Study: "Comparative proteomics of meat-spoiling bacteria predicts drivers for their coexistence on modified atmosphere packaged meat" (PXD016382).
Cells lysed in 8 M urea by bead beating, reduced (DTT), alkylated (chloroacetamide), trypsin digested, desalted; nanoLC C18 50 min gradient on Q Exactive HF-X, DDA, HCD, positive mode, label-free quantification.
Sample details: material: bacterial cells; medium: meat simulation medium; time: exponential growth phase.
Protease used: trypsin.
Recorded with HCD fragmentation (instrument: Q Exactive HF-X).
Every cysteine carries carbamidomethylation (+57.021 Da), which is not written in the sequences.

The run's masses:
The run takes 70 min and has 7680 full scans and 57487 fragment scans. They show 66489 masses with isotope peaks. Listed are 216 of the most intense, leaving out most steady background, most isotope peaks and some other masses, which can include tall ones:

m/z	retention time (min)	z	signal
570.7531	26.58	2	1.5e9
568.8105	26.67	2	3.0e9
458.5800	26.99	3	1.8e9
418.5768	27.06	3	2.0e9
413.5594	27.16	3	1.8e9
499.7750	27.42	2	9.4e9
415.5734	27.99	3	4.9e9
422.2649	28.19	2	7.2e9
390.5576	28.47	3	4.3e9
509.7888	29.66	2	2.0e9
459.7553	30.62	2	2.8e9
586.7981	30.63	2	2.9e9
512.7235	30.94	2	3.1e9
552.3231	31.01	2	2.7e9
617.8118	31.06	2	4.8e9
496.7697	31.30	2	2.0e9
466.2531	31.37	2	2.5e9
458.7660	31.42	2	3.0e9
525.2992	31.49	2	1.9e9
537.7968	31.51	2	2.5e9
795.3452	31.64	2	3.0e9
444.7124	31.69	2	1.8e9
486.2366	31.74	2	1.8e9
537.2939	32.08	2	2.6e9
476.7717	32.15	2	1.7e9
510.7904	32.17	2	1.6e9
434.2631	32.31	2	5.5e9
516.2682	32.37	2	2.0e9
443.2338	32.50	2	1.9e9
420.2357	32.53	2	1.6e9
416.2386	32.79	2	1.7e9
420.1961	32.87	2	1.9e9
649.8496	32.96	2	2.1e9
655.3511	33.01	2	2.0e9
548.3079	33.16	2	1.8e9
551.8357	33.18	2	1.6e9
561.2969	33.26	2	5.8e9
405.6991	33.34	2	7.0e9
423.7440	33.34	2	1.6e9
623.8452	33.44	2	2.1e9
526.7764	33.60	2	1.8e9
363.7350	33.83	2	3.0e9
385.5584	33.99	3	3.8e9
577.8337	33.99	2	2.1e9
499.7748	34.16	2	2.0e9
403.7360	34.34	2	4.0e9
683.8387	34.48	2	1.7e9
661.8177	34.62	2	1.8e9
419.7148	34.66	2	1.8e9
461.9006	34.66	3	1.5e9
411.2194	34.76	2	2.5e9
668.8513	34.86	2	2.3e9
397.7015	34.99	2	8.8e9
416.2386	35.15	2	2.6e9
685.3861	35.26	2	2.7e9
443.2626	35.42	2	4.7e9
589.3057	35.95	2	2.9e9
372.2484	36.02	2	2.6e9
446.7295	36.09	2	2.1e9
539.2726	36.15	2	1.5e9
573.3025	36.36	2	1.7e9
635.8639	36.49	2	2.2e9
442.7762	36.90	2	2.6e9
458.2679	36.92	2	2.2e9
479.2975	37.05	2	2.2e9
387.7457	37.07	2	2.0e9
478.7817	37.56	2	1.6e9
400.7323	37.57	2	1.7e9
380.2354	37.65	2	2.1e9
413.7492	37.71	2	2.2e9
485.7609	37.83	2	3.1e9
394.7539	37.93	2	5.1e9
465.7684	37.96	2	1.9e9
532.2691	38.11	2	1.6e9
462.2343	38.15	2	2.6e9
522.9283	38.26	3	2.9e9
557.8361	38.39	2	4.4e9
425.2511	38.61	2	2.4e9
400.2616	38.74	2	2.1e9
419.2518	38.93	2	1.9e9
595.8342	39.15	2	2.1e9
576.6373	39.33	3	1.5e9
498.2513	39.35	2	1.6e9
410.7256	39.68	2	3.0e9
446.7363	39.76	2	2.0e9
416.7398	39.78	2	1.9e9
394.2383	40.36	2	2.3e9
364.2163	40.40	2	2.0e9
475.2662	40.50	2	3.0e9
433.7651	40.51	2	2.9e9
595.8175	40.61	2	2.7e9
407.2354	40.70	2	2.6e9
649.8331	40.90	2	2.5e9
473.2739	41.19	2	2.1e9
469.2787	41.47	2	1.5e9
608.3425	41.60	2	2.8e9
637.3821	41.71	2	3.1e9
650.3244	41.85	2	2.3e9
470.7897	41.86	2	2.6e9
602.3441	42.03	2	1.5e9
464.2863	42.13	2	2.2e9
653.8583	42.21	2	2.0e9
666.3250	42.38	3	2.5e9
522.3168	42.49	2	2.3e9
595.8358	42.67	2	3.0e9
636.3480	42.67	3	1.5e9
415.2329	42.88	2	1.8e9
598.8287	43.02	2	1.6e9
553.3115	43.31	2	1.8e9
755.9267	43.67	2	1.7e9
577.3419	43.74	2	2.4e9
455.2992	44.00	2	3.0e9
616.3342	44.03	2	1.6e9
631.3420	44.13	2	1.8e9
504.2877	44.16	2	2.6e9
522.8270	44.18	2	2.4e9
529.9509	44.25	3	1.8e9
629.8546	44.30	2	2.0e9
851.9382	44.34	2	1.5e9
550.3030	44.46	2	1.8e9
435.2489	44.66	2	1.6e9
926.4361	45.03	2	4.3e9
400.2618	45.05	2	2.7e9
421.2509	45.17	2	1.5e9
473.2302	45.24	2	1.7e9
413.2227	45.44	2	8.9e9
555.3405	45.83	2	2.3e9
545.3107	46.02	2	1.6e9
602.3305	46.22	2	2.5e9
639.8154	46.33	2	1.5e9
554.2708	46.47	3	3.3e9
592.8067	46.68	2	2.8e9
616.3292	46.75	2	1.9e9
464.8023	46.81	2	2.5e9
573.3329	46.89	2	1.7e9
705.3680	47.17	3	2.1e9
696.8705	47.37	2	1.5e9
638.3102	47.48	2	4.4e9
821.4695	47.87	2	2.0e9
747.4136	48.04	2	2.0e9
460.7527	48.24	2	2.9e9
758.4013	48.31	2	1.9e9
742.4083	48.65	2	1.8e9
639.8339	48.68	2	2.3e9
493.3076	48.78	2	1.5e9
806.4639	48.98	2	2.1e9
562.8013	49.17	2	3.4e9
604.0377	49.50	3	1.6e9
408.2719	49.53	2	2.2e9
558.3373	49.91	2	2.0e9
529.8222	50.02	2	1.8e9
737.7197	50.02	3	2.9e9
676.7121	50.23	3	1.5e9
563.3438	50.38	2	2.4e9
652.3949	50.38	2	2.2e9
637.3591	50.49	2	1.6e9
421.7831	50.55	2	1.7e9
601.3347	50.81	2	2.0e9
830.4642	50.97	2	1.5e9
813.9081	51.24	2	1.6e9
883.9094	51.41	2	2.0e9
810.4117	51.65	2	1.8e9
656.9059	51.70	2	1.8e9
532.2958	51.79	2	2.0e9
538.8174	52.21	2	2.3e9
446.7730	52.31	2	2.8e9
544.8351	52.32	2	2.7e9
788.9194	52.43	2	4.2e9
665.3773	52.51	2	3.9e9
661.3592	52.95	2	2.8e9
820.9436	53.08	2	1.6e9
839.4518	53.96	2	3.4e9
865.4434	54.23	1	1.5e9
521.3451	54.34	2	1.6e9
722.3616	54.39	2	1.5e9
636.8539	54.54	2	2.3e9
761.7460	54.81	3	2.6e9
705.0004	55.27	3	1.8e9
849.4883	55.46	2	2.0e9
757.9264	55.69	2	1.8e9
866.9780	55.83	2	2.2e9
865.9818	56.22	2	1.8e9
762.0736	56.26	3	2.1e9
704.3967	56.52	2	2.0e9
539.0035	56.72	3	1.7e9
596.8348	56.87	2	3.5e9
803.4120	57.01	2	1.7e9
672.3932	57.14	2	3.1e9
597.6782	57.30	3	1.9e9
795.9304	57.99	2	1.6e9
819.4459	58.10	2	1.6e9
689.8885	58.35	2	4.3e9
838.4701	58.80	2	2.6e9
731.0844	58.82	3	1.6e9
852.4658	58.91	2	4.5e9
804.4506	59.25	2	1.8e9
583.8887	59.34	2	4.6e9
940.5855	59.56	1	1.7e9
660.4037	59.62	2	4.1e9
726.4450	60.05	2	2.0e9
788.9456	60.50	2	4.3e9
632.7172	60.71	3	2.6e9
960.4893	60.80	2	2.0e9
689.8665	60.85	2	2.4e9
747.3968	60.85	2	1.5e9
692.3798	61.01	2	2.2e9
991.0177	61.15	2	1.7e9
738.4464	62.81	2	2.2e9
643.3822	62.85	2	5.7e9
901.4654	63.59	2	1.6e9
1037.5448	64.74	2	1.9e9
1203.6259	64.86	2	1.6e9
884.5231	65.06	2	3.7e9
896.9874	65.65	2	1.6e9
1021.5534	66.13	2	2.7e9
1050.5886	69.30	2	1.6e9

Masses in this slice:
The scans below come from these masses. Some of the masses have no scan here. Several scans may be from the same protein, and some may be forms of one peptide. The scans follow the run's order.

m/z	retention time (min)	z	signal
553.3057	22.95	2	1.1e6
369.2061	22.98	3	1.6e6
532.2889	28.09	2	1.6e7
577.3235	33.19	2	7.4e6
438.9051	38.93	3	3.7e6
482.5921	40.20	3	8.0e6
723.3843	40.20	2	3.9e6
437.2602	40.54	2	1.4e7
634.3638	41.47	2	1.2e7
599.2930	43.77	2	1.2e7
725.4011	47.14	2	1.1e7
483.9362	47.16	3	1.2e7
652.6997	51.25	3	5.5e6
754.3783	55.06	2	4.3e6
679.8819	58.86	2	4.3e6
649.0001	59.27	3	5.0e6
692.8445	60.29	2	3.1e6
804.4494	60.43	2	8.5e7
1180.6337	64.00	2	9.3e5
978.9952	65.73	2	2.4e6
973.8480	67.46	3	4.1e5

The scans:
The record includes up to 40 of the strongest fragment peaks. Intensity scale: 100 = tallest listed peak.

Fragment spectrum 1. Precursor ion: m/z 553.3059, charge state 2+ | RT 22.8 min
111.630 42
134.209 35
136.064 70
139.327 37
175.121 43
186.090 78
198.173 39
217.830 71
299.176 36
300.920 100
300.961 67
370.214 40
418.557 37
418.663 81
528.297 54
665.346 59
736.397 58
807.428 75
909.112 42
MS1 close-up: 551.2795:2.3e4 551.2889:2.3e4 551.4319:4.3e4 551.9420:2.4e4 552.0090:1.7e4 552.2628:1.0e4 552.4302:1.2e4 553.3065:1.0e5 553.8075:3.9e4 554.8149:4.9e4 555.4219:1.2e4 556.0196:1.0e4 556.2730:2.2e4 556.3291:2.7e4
Best candidate: NALAAHQPQR, probable
Protein: Exodeoxyribonuclease 7 large subunit (xseA, A0A291KHF5)
Annotated peaks: 175.121: y1, 528.297: y4, 736.397: y6, 807.428: y7, 186.090: b2, 299.176: b3, 370.214: b4

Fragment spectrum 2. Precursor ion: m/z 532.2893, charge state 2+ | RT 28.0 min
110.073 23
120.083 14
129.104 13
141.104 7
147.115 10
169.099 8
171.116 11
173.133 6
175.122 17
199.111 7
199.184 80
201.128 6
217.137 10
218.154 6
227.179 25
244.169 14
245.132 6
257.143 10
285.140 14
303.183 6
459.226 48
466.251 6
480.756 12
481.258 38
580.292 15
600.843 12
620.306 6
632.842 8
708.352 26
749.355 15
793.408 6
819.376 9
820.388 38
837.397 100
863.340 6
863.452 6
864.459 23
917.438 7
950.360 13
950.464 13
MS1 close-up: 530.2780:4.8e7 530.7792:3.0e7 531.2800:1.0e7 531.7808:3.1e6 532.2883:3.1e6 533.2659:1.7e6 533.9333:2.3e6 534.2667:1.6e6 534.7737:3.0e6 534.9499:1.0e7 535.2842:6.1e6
Best candidate: IIEQNYQR, secure
Protein: Exodeoxyribonuclease 7 large subunit (xseA, A0A291KHF5)
Annotated peaks: 175.122: y1, 303.183: y2, 466.251: y3, 580.292: y4, 708.352: y5, 837.397: y6, 227.179: b2, 199.184: a2

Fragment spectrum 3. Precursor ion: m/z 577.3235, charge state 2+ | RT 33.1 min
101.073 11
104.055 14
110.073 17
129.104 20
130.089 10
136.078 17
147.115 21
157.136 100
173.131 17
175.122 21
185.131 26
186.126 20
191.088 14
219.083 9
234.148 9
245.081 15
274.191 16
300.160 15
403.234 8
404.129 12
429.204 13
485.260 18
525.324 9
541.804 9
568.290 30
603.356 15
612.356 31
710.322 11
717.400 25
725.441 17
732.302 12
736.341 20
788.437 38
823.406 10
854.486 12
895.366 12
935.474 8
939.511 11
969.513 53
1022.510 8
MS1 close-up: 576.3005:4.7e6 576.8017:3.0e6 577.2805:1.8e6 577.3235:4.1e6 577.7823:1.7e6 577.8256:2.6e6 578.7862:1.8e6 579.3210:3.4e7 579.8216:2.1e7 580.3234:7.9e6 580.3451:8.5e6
Best candidate: AIDEISHQIK, secure
Protein: Exodeoxyribonuclease 7 large subunit (xseA, A0A291KHF5)
Annotated peaks: 147.115: y1, 525.324: y4, 612.356: y5, 725.441: y6, 854.486: y7, 969.513: y8, 485.260: y8²⁺, 541.804: y9²⁺, 185.131: b2, 300.160: b3, 429.204: b4, 129.104: y1-H2O, 130.089: y1-NH3, 157.136: a2, 245.081: int(DE), 101.073: immonium Q, 110.073: immonium H

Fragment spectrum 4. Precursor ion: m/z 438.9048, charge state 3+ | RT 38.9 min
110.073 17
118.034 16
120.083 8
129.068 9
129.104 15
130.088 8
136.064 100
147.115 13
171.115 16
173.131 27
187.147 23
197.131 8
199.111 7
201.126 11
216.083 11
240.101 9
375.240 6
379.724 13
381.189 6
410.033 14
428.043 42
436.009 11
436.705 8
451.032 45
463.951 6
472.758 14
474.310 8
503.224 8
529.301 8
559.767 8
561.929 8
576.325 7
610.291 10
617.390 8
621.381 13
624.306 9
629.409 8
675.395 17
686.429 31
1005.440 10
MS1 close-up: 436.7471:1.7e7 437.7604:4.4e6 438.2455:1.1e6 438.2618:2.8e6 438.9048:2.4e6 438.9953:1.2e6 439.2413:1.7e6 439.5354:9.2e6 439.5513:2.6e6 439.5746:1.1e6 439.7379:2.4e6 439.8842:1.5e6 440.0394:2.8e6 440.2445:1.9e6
Best candidate: EQLGEHFVVTR, secure
Protein: Transcriptional regulator MraZ (mraZ, A0A1D2K4J8)
Annotated peaks: 375.240: y3, 474.310: y4, 621.381: y5, 379.724: y6²⁺, 472.758: y8²⁺, 529.301: y9²⁺, 240.101: b2-H2O, 110.073: immonium H, 120.083: immonium F

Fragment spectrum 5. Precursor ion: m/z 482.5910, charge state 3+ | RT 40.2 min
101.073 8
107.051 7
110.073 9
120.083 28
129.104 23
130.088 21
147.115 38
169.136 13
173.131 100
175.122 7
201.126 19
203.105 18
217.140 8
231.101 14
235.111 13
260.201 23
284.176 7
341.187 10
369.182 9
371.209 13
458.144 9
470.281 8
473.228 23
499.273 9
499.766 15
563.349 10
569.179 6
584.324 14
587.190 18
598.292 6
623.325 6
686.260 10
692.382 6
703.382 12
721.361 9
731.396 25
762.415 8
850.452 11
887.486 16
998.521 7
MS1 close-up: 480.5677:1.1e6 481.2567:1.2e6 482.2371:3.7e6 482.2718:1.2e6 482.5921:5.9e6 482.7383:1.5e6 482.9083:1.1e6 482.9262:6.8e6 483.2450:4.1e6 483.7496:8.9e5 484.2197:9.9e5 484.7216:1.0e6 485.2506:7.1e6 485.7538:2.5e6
Best candidate: SLTEQGVFNVSHK, secure
Protein: Exodeoxyribonuclease 7 large subunit (xseA, A0A291KHF5)
Annotated peaks: 147.115: y1, 284.176: y2, 371.209: y3, 470.281: y4, 584.324: y5, 731.396: y6, 887.486: y8, 623.325: y11²⁺, 201.126: b2, 129.104: y1-H2O, 130.088: y1-NH3, 998.521: y9-NH3, 499.273: y9-H2O²⁺, 499.766: y9-NH3²⁺, 598.292: b6-H2O, 173.131: a2, 203.105: int(TE-CO), 231.101: int(TE), 101.073: immonium Q, 110.073: immonium H, 120.083: immonium F

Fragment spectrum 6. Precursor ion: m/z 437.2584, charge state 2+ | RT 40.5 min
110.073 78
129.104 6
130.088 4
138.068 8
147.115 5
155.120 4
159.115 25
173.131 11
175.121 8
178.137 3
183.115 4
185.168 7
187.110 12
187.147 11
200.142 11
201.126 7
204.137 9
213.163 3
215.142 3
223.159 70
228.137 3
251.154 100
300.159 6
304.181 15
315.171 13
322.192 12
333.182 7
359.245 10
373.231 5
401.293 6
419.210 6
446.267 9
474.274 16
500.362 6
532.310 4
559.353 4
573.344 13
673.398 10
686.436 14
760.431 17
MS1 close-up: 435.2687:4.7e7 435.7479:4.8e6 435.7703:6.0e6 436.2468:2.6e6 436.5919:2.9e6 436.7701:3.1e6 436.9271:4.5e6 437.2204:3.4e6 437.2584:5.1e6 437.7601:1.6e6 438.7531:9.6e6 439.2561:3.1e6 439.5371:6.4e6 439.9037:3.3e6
Best candidate: LSNLLEGK, probable
Protein: Exodeoxyribonuclease 7 large subunit (xseA, A0A291KHF5)
Annotated peaks: 147.115: y1, 204.137: y2, 333.182: y3, 446.267: y4, 559.353: y5, 673.398: y6, 760.431: y7, 201.126: b2, 315.171: b3, 129.104: y1-H2O, 130.088: y1-NH3, 187.110: y2-NH3, 183.115: b2-H2O, 173.131: a2

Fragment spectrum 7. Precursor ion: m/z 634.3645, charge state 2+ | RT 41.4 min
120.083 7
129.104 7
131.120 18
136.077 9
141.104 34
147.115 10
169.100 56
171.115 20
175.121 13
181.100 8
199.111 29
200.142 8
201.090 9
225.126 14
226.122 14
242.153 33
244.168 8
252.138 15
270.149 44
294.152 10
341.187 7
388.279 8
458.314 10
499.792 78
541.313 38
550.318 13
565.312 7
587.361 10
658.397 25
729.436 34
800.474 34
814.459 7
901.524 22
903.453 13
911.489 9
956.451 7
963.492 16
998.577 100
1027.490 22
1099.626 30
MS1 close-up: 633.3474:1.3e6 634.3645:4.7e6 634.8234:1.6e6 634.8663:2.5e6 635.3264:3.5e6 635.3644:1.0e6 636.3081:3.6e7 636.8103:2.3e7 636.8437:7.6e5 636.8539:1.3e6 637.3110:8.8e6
Best candidate: APTPTAAAEIAVR, secure
Protein: Exodeoxyribonuclease 7 large subunit (xseA, A0A291KHF5)
Annotated peaks: 175.121: y1, 458.314: y4, 587.361: y5, 658.397: y6, 729.436: y7, 800.474: y8, 901.524: y9, 998.577: y10, 499.792: y10²⁺, 1099.626: y11, 550.318: y11²⁺, 169.100: b2, 270.149: b3, 541.313: y11-H2O²⁺, 252.138: b3-H2O, 141.104: a2, 242.153: a3, 171.115: int(AV), 181.100: int(PT-H2O), 199.111: int(PT), 201.090: int(AE), 341.187: int(PTAA)

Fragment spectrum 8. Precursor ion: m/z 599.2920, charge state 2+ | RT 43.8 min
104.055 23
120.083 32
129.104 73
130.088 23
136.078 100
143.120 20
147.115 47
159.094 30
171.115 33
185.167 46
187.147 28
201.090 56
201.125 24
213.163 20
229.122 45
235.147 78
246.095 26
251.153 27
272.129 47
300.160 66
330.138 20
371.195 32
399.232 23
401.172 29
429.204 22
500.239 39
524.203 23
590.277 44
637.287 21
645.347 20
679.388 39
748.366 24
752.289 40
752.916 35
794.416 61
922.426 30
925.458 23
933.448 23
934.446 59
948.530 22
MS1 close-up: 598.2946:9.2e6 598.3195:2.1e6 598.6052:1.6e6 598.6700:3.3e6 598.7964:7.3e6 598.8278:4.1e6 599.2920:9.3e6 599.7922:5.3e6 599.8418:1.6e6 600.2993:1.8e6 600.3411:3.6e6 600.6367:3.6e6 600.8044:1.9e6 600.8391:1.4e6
Best candidate: GTNMDAFNSLK, probable
Protein: Glutamate--cysteine ligase (CNY62_02680, A0A1D2L8S1)
Annotated peaks: 147.115: y1, 679.388: y6, 794.416: y7, 925.458: y8, 130.088: y1-NH3, 590.277: precursor-H2O²⁺, 104.055: immonium M, 120.083: immonium F

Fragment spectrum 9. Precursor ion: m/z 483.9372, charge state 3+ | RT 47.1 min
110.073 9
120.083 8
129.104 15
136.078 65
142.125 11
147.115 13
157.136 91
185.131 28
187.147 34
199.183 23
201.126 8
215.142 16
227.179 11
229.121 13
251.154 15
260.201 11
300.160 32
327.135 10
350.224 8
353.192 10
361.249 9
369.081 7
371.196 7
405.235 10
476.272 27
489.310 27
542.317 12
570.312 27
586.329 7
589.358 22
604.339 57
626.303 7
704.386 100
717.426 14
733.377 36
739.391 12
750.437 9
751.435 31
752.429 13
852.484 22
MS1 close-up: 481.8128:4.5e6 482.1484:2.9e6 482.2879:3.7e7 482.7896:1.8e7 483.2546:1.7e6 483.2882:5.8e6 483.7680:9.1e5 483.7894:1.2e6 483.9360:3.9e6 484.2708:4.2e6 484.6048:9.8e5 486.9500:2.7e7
Best candidate: LHVGYYLDGATLK, secure
Protein: Aldose 1-epimerase family protein (CNY62_12145, A0A291KIQ8)
Annotated peaks: 147.115: y1, 260.201: y2, 361.249: y3, 489.310: y5, 604.339: y6, 717.426: y7, 251.154: b2, 350.224: b3, 570.312: b5, 733.377: b6, 129.104: y1-H2O, 586.329: y6-H2O, 542.317: a5, 110.073: immonium H, 136.078: immonium Y

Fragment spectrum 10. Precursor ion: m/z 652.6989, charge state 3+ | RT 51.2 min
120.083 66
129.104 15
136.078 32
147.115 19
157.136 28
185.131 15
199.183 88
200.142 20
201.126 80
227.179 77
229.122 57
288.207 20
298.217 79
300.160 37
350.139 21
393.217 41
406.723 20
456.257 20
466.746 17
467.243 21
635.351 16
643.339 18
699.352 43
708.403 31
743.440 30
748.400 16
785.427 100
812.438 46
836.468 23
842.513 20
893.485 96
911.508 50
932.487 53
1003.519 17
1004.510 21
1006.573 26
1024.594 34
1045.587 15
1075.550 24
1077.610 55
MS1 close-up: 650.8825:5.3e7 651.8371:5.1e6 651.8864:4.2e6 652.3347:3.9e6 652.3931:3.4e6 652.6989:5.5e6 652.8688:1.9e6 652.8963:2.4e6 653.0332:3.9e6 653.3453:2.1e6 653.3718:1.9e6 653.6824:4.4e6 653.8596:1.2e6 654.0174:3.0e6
Best candidate: RSPQTEIVLFPAAVQGDK, probable
Protein: Exodeoxyribonuclease 7 large subunit (xseA, A0A291KHF5)
Annotated peaks: 147.115: y1, 785.427: y8, 393.217: y8²⁺, 1045.587: y10, 699.352: b6, 812.438: b7, 406.723: b7²⁺, 911.508: b8, 456.257: b8²⁺, 1024.594: b9, 129.104: y1-H2O, 120.083: immonium F
Probable second peptide in the scan: LIAIGGAPYSTLK, charge 2, m/z 652.39; its peaks: 227.179: b2, 298.217: b3, 708.403: y6, 836.468: y8, 893.485: y9, 1006.573: y10, 1077.610: y11

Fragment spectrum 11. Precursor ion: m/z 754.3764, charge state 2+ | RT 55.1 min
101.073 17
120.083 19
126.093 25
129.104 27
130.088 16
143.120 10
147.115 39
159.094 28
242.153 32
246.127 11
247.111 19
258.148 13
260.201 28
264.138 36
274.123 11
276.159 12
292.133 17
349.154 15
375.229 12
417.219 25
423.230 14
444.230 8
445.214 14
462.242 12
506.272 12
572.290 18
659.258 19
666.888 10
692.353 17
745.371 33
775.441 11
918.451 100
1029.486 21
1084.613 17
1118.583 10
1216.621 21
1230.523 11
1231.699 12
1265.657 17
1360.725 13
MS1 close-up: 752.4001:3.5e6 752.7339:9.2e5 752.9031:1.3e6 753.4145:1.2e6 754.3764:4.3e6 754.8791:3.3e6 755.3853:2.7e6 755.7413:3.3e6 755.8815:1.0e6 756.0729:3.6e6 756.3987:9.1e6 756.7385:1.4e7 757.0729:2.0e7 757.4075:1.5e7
Best candidate: QYGLQPEWMDLK, secure
Protein: Aldose 1-epimerase family protein (CNY62_12145, A0A291KIQ8)
Annotated peaks: 147.115: y1, 260.201: y2, 375.229: y3, 506.272: y4, 692.353: y5, 918.451: y7, 1216.621: y10, 292.133: b2, 349.154: b3, 462.242: b4, 129.104: y1-H2O, 130.088: y1-NH3, 1029.486: y8-NH3, 274.123: b2-H2O, 444.230: b4-H2O, 445.214: b4-NH3, 572.290: b5-H2O, 101.073: a1, 264.138: a2, 745.371: precursor-H2O²⁺, 242.153: int(LQ), 659.258: int(PEWMD), 159.094: immonium W

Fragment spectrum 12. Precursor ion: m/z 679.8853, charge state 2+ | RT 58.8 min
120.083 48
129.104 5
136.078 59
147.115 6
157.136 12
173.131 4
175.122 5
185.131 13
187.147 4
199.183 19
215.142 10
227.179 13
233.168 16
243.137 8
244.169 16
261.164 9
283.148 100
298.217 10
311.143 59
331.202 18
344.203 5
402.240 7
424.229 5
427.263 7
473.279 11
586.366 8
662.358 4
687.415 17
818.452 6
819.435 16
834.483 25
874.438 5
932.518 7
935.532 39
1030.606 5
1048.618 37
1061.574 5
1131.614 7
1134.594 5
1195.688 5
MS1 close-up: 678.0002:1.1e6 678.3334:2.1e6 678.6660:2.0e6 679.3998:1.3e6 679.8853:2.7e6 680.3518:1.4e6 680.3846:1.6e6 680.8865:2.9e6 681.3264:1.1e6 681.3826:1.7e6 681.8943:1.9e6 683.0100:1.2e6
Best candidate: YFLTFTLAASPK, probable
Protein: Glutamate--cysteine ligase (CNY62_02680, A0A1D2L8S1)
Annotated peaks: 147.115: y1, 244.169: y2, 331.202: y3, 402.240: y4, 473.279: y5, 586.366: y6, 687.415: y7, 834.483: y8, 935.532: y9, 1048.618: y10, 1195.688: y11, 311.143: b2, 424.229: b3, 129.104: y1-H2O, 1030.606: y10-H2O, 283.148: a2, 157.136: int(LA-CO), 185.131: int(LA), 187.147: int(LT-CO), 215.142: int(LT), 233.168: int(FL-CO), 261.164: int(FL), 120.083: immonium F, 136.078: immonium Y

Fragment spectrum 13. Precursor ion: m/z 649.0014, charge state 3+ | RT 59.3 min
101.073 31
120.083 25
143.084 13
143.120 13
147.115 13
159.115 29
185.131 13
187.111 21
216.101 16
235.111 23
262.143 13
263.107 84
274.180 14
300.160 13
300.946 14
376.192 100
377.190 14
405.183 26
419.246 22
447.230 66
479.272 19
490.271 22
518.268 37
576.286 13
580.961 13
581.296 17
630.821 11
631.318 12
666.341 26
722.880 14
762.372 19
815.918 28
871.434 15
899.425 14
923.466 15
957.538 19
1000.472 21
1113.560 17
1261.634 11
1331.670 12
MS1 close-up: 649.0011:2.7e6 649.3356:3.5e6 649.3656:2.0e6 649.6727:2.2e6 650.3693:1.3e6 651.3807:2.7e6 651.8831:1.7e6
Best candidate: VSQGEIAFLTHWWQDK, secure
Protein: Aldose 1-epimerase family protein (CNY62_12145, A0A291KIQ8)
Annotated peaks: 147.115: y1, 262.143: y2, 576.286: y4, 762.372: y5, 899.425: y6, 1000.472: y7, 1113.560: y8, 630.821: y9²⁺, 1331.670: y10, 666.341: y10²⁺, 722.880: y11²⁺, 815.918: y13²⁺, 923.466: y15²⁺, 187.111: b2, 871.434: y14-NH3²⁺, 159.115: a2, 300.160: int(GEI), 101.073: immonium Q, 120.083: immonium F, 631.318: y9²⁺ isotope

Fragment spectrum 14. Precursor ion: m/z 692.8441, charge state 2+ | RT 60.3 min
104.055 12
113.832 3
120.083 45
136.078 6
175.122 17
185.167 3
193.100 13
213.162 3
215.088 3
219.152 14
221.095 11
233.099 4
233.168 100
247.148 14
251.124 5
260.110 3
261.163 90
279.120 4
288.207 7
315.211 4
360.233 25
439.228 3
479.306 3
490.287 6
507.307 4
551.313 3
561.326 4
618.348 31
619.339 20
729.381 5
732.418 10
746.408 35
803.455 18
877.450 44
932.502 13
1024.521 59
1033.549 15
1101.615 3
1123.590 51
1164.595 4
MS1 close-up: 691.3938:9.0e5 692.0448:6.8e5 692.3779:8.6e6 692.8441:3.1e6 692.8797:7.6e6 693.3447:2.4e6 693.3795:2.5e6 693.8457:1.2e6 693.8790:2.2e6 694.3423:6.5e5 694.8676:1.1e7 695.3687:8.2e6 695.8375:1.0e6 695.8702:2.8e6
Best candidate: GYMTEAIEAMIR, secure
Protein: Putative acetyltransferase (BTBSAS_180025, A0A2X0QHI6)
Annotated peaks: 175.122: y1, 288.207: y2, 490.287: y4, 732.418: y6, 803.455: y7, 932.502: y8, 1033.549: y9, 1164.595: y10, 221.095: b2, 193.100: a2, 104.055: immonium M, 136.078: immonium Y
Probable second peptide in the scan: FIVFMQGCLLR, charge 2, m/z 692.38; its peaks: 261.163: b2, 360.233: b3, 507.307: b4, 561.326: y4, 618.348: y5, 746.408: y6, 877.450: y7, 1024.521: y8, 1123.590: y9

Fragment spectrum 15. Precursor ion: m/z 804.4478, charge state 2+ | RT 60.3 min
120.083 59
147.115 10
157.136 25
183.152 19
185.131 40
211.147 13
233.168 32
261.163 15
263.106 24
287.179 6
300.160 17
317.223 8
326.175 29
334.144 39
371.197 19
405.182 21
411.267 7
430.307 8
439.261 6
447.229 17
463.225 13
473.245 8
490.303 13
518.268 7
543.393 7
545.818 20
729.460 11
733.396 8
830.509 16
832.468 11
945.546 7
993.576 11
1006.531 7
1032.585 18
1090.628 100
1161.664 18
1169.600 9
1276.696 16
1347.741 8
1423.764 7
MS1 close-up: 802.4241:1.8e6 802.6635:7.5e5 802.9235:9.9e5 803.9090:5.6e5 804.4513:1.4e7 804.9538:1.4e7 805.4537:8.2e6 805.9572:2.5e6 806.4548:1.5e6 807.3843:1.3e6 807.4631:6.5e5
Best candidate: LAFDAPYTGELLGLK, secure
Protein: Aldose 1-epimerase family protein (CNY62_12145, A0A291KIQ8)
Annotated peaks: 147.115: y1, 317.223: y3, 430.307: y4, 543.393: y5, 729.460: y7, 830.509: y8, 993.576: y9, 1090.628: y10, 545.818: y10²⁺, 1161.664: y11, 1276.696: y12, 1423.764: y13, 185.131: b2, 447.229: b4, 518.268: b5, 157.136: a2, 263.106: int(FD), 300.160: int(GEL), 334.144: int(AFD), 405.182: int(AFDA), 120.083: immonium F
Probable second peptide in the scan: FLSDISLVDQPFVK, charge 2, m/z 804.45; its peaks: 261.163: b2, 463.225: b4, 733.396: y6, 832.468: y7, 945.546: y8, 1032.585: y9, 1347.741: y12

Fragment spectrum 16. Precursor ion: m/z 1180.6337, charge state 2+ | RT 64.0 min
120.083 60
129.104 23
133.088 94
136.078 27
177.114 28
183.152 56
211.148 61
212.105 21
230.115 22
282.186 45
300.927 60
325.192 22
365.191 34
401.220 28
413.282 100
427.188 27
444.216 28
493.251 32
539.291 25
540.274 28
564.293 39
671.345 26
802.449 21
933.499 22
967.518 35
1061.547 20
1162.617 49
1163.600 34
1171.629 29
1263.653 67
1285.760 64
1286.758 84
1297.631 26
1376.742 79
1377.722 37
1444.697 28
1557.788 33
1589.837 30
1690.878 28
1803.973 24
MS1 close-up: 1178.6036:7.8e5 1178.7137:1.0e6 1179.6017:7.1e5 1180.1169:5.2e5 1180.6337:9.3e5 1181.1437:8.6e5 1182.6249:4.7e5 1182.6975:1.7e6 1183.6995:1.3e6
Best candidate: QTVDILTNVLTTQQQLAQSMK, probable
Protein: Exodeoxyribonuclease 7 large subunit (xseA, A0A291KHF5)
Annotated peaks: 365.191: y3, 493.251: y4, 564.293: y5, 933.499: y8, 1061.547: y9, 1162.617: y10, 1263.653: y11, 1376.742: y12, 1589.837: y14, 1690.878: y15, 1803.973: y16, 230.115: b2, 444.216: b4, 129.104: y1-H2O, 212.105: b2-H2O, 427.188: b4-NH3, 539.291: b5-H2O, 540.274: b5-NH3, 967.518: b9-NH3, 1171.629: precursor-H2O²⁺

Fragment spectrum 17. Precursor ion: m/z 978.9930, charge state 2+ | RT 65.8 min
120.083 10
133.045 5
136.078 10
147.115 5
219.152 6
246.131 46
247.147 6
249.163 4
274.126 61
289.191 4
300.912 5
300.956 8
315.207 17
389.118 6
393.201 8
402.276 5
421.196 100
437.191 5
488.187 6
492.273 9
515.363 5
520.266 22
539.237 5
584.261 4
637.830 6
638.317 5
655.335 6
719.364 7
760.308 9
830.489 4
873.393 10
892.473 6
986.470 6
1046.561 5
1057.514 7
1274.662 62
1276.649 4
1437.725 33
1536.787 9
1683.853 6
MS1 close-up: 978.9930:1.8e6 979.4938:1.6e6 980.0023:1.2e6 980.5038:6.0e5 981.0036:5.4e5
Best candidate: CLFVYPMSEWEILAAK, probable
Protein: Transcriptional regulator MraZ (mraZ, A0A1D2K4J8)
Annotated peaks: 147.115: y1, 289.191: y3, 402.276: y4, 515.363: y5, 830.489: y7, 1046.561: y9, 1274.662: y11, 637.830: y11²⁺, 1437.725: y12, 719.364: y12²⁺, 1536.787: y13, 1683.853: y14, 274.126: b2, 421.196: b3, 520.266: b4, 133.045: a1, 246.131: a2, 393.201: a3, 492.273: a4, 219.152: int(FV-CO), 247.147: int(FV), 760.308: int(PMSEWE), 120.083: immonium F, 136.078: immonium Y

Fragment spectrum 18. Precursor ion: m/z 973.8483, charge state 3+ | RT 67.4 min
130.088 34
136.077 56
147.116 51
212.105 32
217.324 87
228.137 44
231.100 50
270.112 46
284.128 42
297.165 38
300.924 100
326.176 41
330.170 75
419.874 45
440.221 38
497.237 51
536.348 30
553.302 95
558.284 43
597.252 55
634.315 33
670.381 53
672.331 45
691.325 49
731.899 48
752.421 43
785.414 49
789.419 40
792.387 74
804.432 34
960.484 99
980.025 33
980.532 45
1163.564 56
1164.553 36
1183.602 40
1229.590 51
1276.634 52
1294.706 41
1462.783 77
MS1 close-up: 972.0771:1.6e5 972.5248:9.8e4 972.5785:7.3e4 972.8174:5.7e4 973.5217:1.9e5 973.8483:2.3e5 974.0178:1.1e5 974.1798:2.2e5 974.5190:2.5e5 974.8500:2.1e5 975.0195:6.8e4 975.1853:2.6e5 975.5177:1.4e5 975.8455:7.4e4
Best candidate: LPDLNPFYPDGINPADLYVMHLYIK as its M+1 isotope, probable
Protein: Glutamate--cysteine ligase (CNY62_02680, A0A1D2L8S1)
Annotated peaks: 147.116: y1, 536.348: y4, 804.432: y6, 1294.706: y10, 1462.783: y12, 731.899: y12²⁺, 980.025: y17²⁺, 1183.602: y20²⁺, 326.176: b3, 553.302: b5, 960.484: b8, 1229.590: b11, 130.088: y1-NH3, 270.112: int(PDG), 284.128: int(PAD), 440.221: int(PDLN), 497.237: int(PDGIN), 136.077: immonium Y, 980.532: y17²⁺ isotope

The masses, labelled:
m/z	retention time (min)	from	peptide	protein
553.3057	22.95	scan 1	NALAAHQPQR	xseA
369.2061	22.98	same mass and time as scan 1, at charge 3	NALAAHQPQR	xseA
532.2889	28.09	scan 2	IIEQNYQR	xseA
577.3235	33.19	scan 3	AIDEISHQIK	xseA
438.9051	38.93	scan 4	EQLGEHFVVTR	mraZ
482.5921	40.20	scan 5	SLTEQGVFNVSHK	xseA
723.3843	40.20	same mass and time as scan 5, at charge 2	SLTEQGVFNVSHK	xseA
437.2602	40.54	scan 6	LSNLLEGK	xseA
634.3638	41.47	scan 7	APTPTAAAEIAVR	xseA
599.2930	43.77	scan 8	GTNMDAFNSLK	Glutamate--cysteine ligase (A0A1D2L8S1)
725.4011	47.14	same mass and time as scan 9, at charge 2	LHVGYYLDGATLK	Aldose 1-epimerase family protein (A0A291KIQ8)
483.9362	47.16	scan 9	LHVGYYLDGATLK	Aldose 1-epimerase family protein (A0A291KIQ8)
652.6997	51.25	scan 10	RSPQTEIVLFPAAVQGDK	xseA
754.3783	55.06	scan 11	QYGLQPEWMDLK	Aldose 1-epimerase family protein (A0A291KIQ8)
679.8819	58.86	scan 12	YFLTFTLAASPK	Glutamate--cysteine ligase (A0A1D2L8S1)
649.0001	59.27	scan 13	VSQGEIAFLTHWWQDK	Aldose 1-epimerase family protein (A0A291KIQ8)
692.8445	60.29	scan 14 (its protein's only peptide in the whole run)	GYMTEAIEAMIR	Putative acetyltransferase (A0A2X0QHI6) (rests on one peptide)
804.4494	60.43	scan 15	LAFDAPYTGELLGLK	Aldose 1-epimerase family protein (A0A291KIQ8)
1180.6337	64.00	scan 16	QTVDILTNVLTTQQQLAQSMK	xseA
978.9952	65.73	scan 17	CLFVYPMSEWEILAAK	mraZ
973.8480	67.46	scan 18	LPDLNPFYPDGINPADLYVMHLYIK as its M+1 isotope	Glutamate--cysteine ligase (A0A1D2L8S1)

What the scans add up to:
- Scans 1, 2, 3, 5, 6, 7, 10 and 16: 8 peptides of Exodeoxyribonuclease 7 large subunit (xseA, A0A291KHF5). These scans cover residues 123-135, 166-193, 257-290, 305-322 and 330-337 of its 455 residues.
- Scans 4 and 17: 2 peptides of Transcriptional regulator MraZ (mraZ, A0A1D2K4J8). These scans cover residues 24-34 and 39-54 of its 143 residues.
- Scans 8, 12 and 18: 3 peptides of Glutamate--cysteine ligase (CNY62_02680, A0A1D2L8S1). These scans cover residues 181-192, 252-262 and 272-296 of its 395 residues.
- Scans 9, 11, 13 and 15: 4 peptides of Aldose 1-epimerase family protein (CNY62_12145, A0A291KIQ8). These scans cover residues 17-32, 57-68, 220-232 and 270-284 of its 399 residues.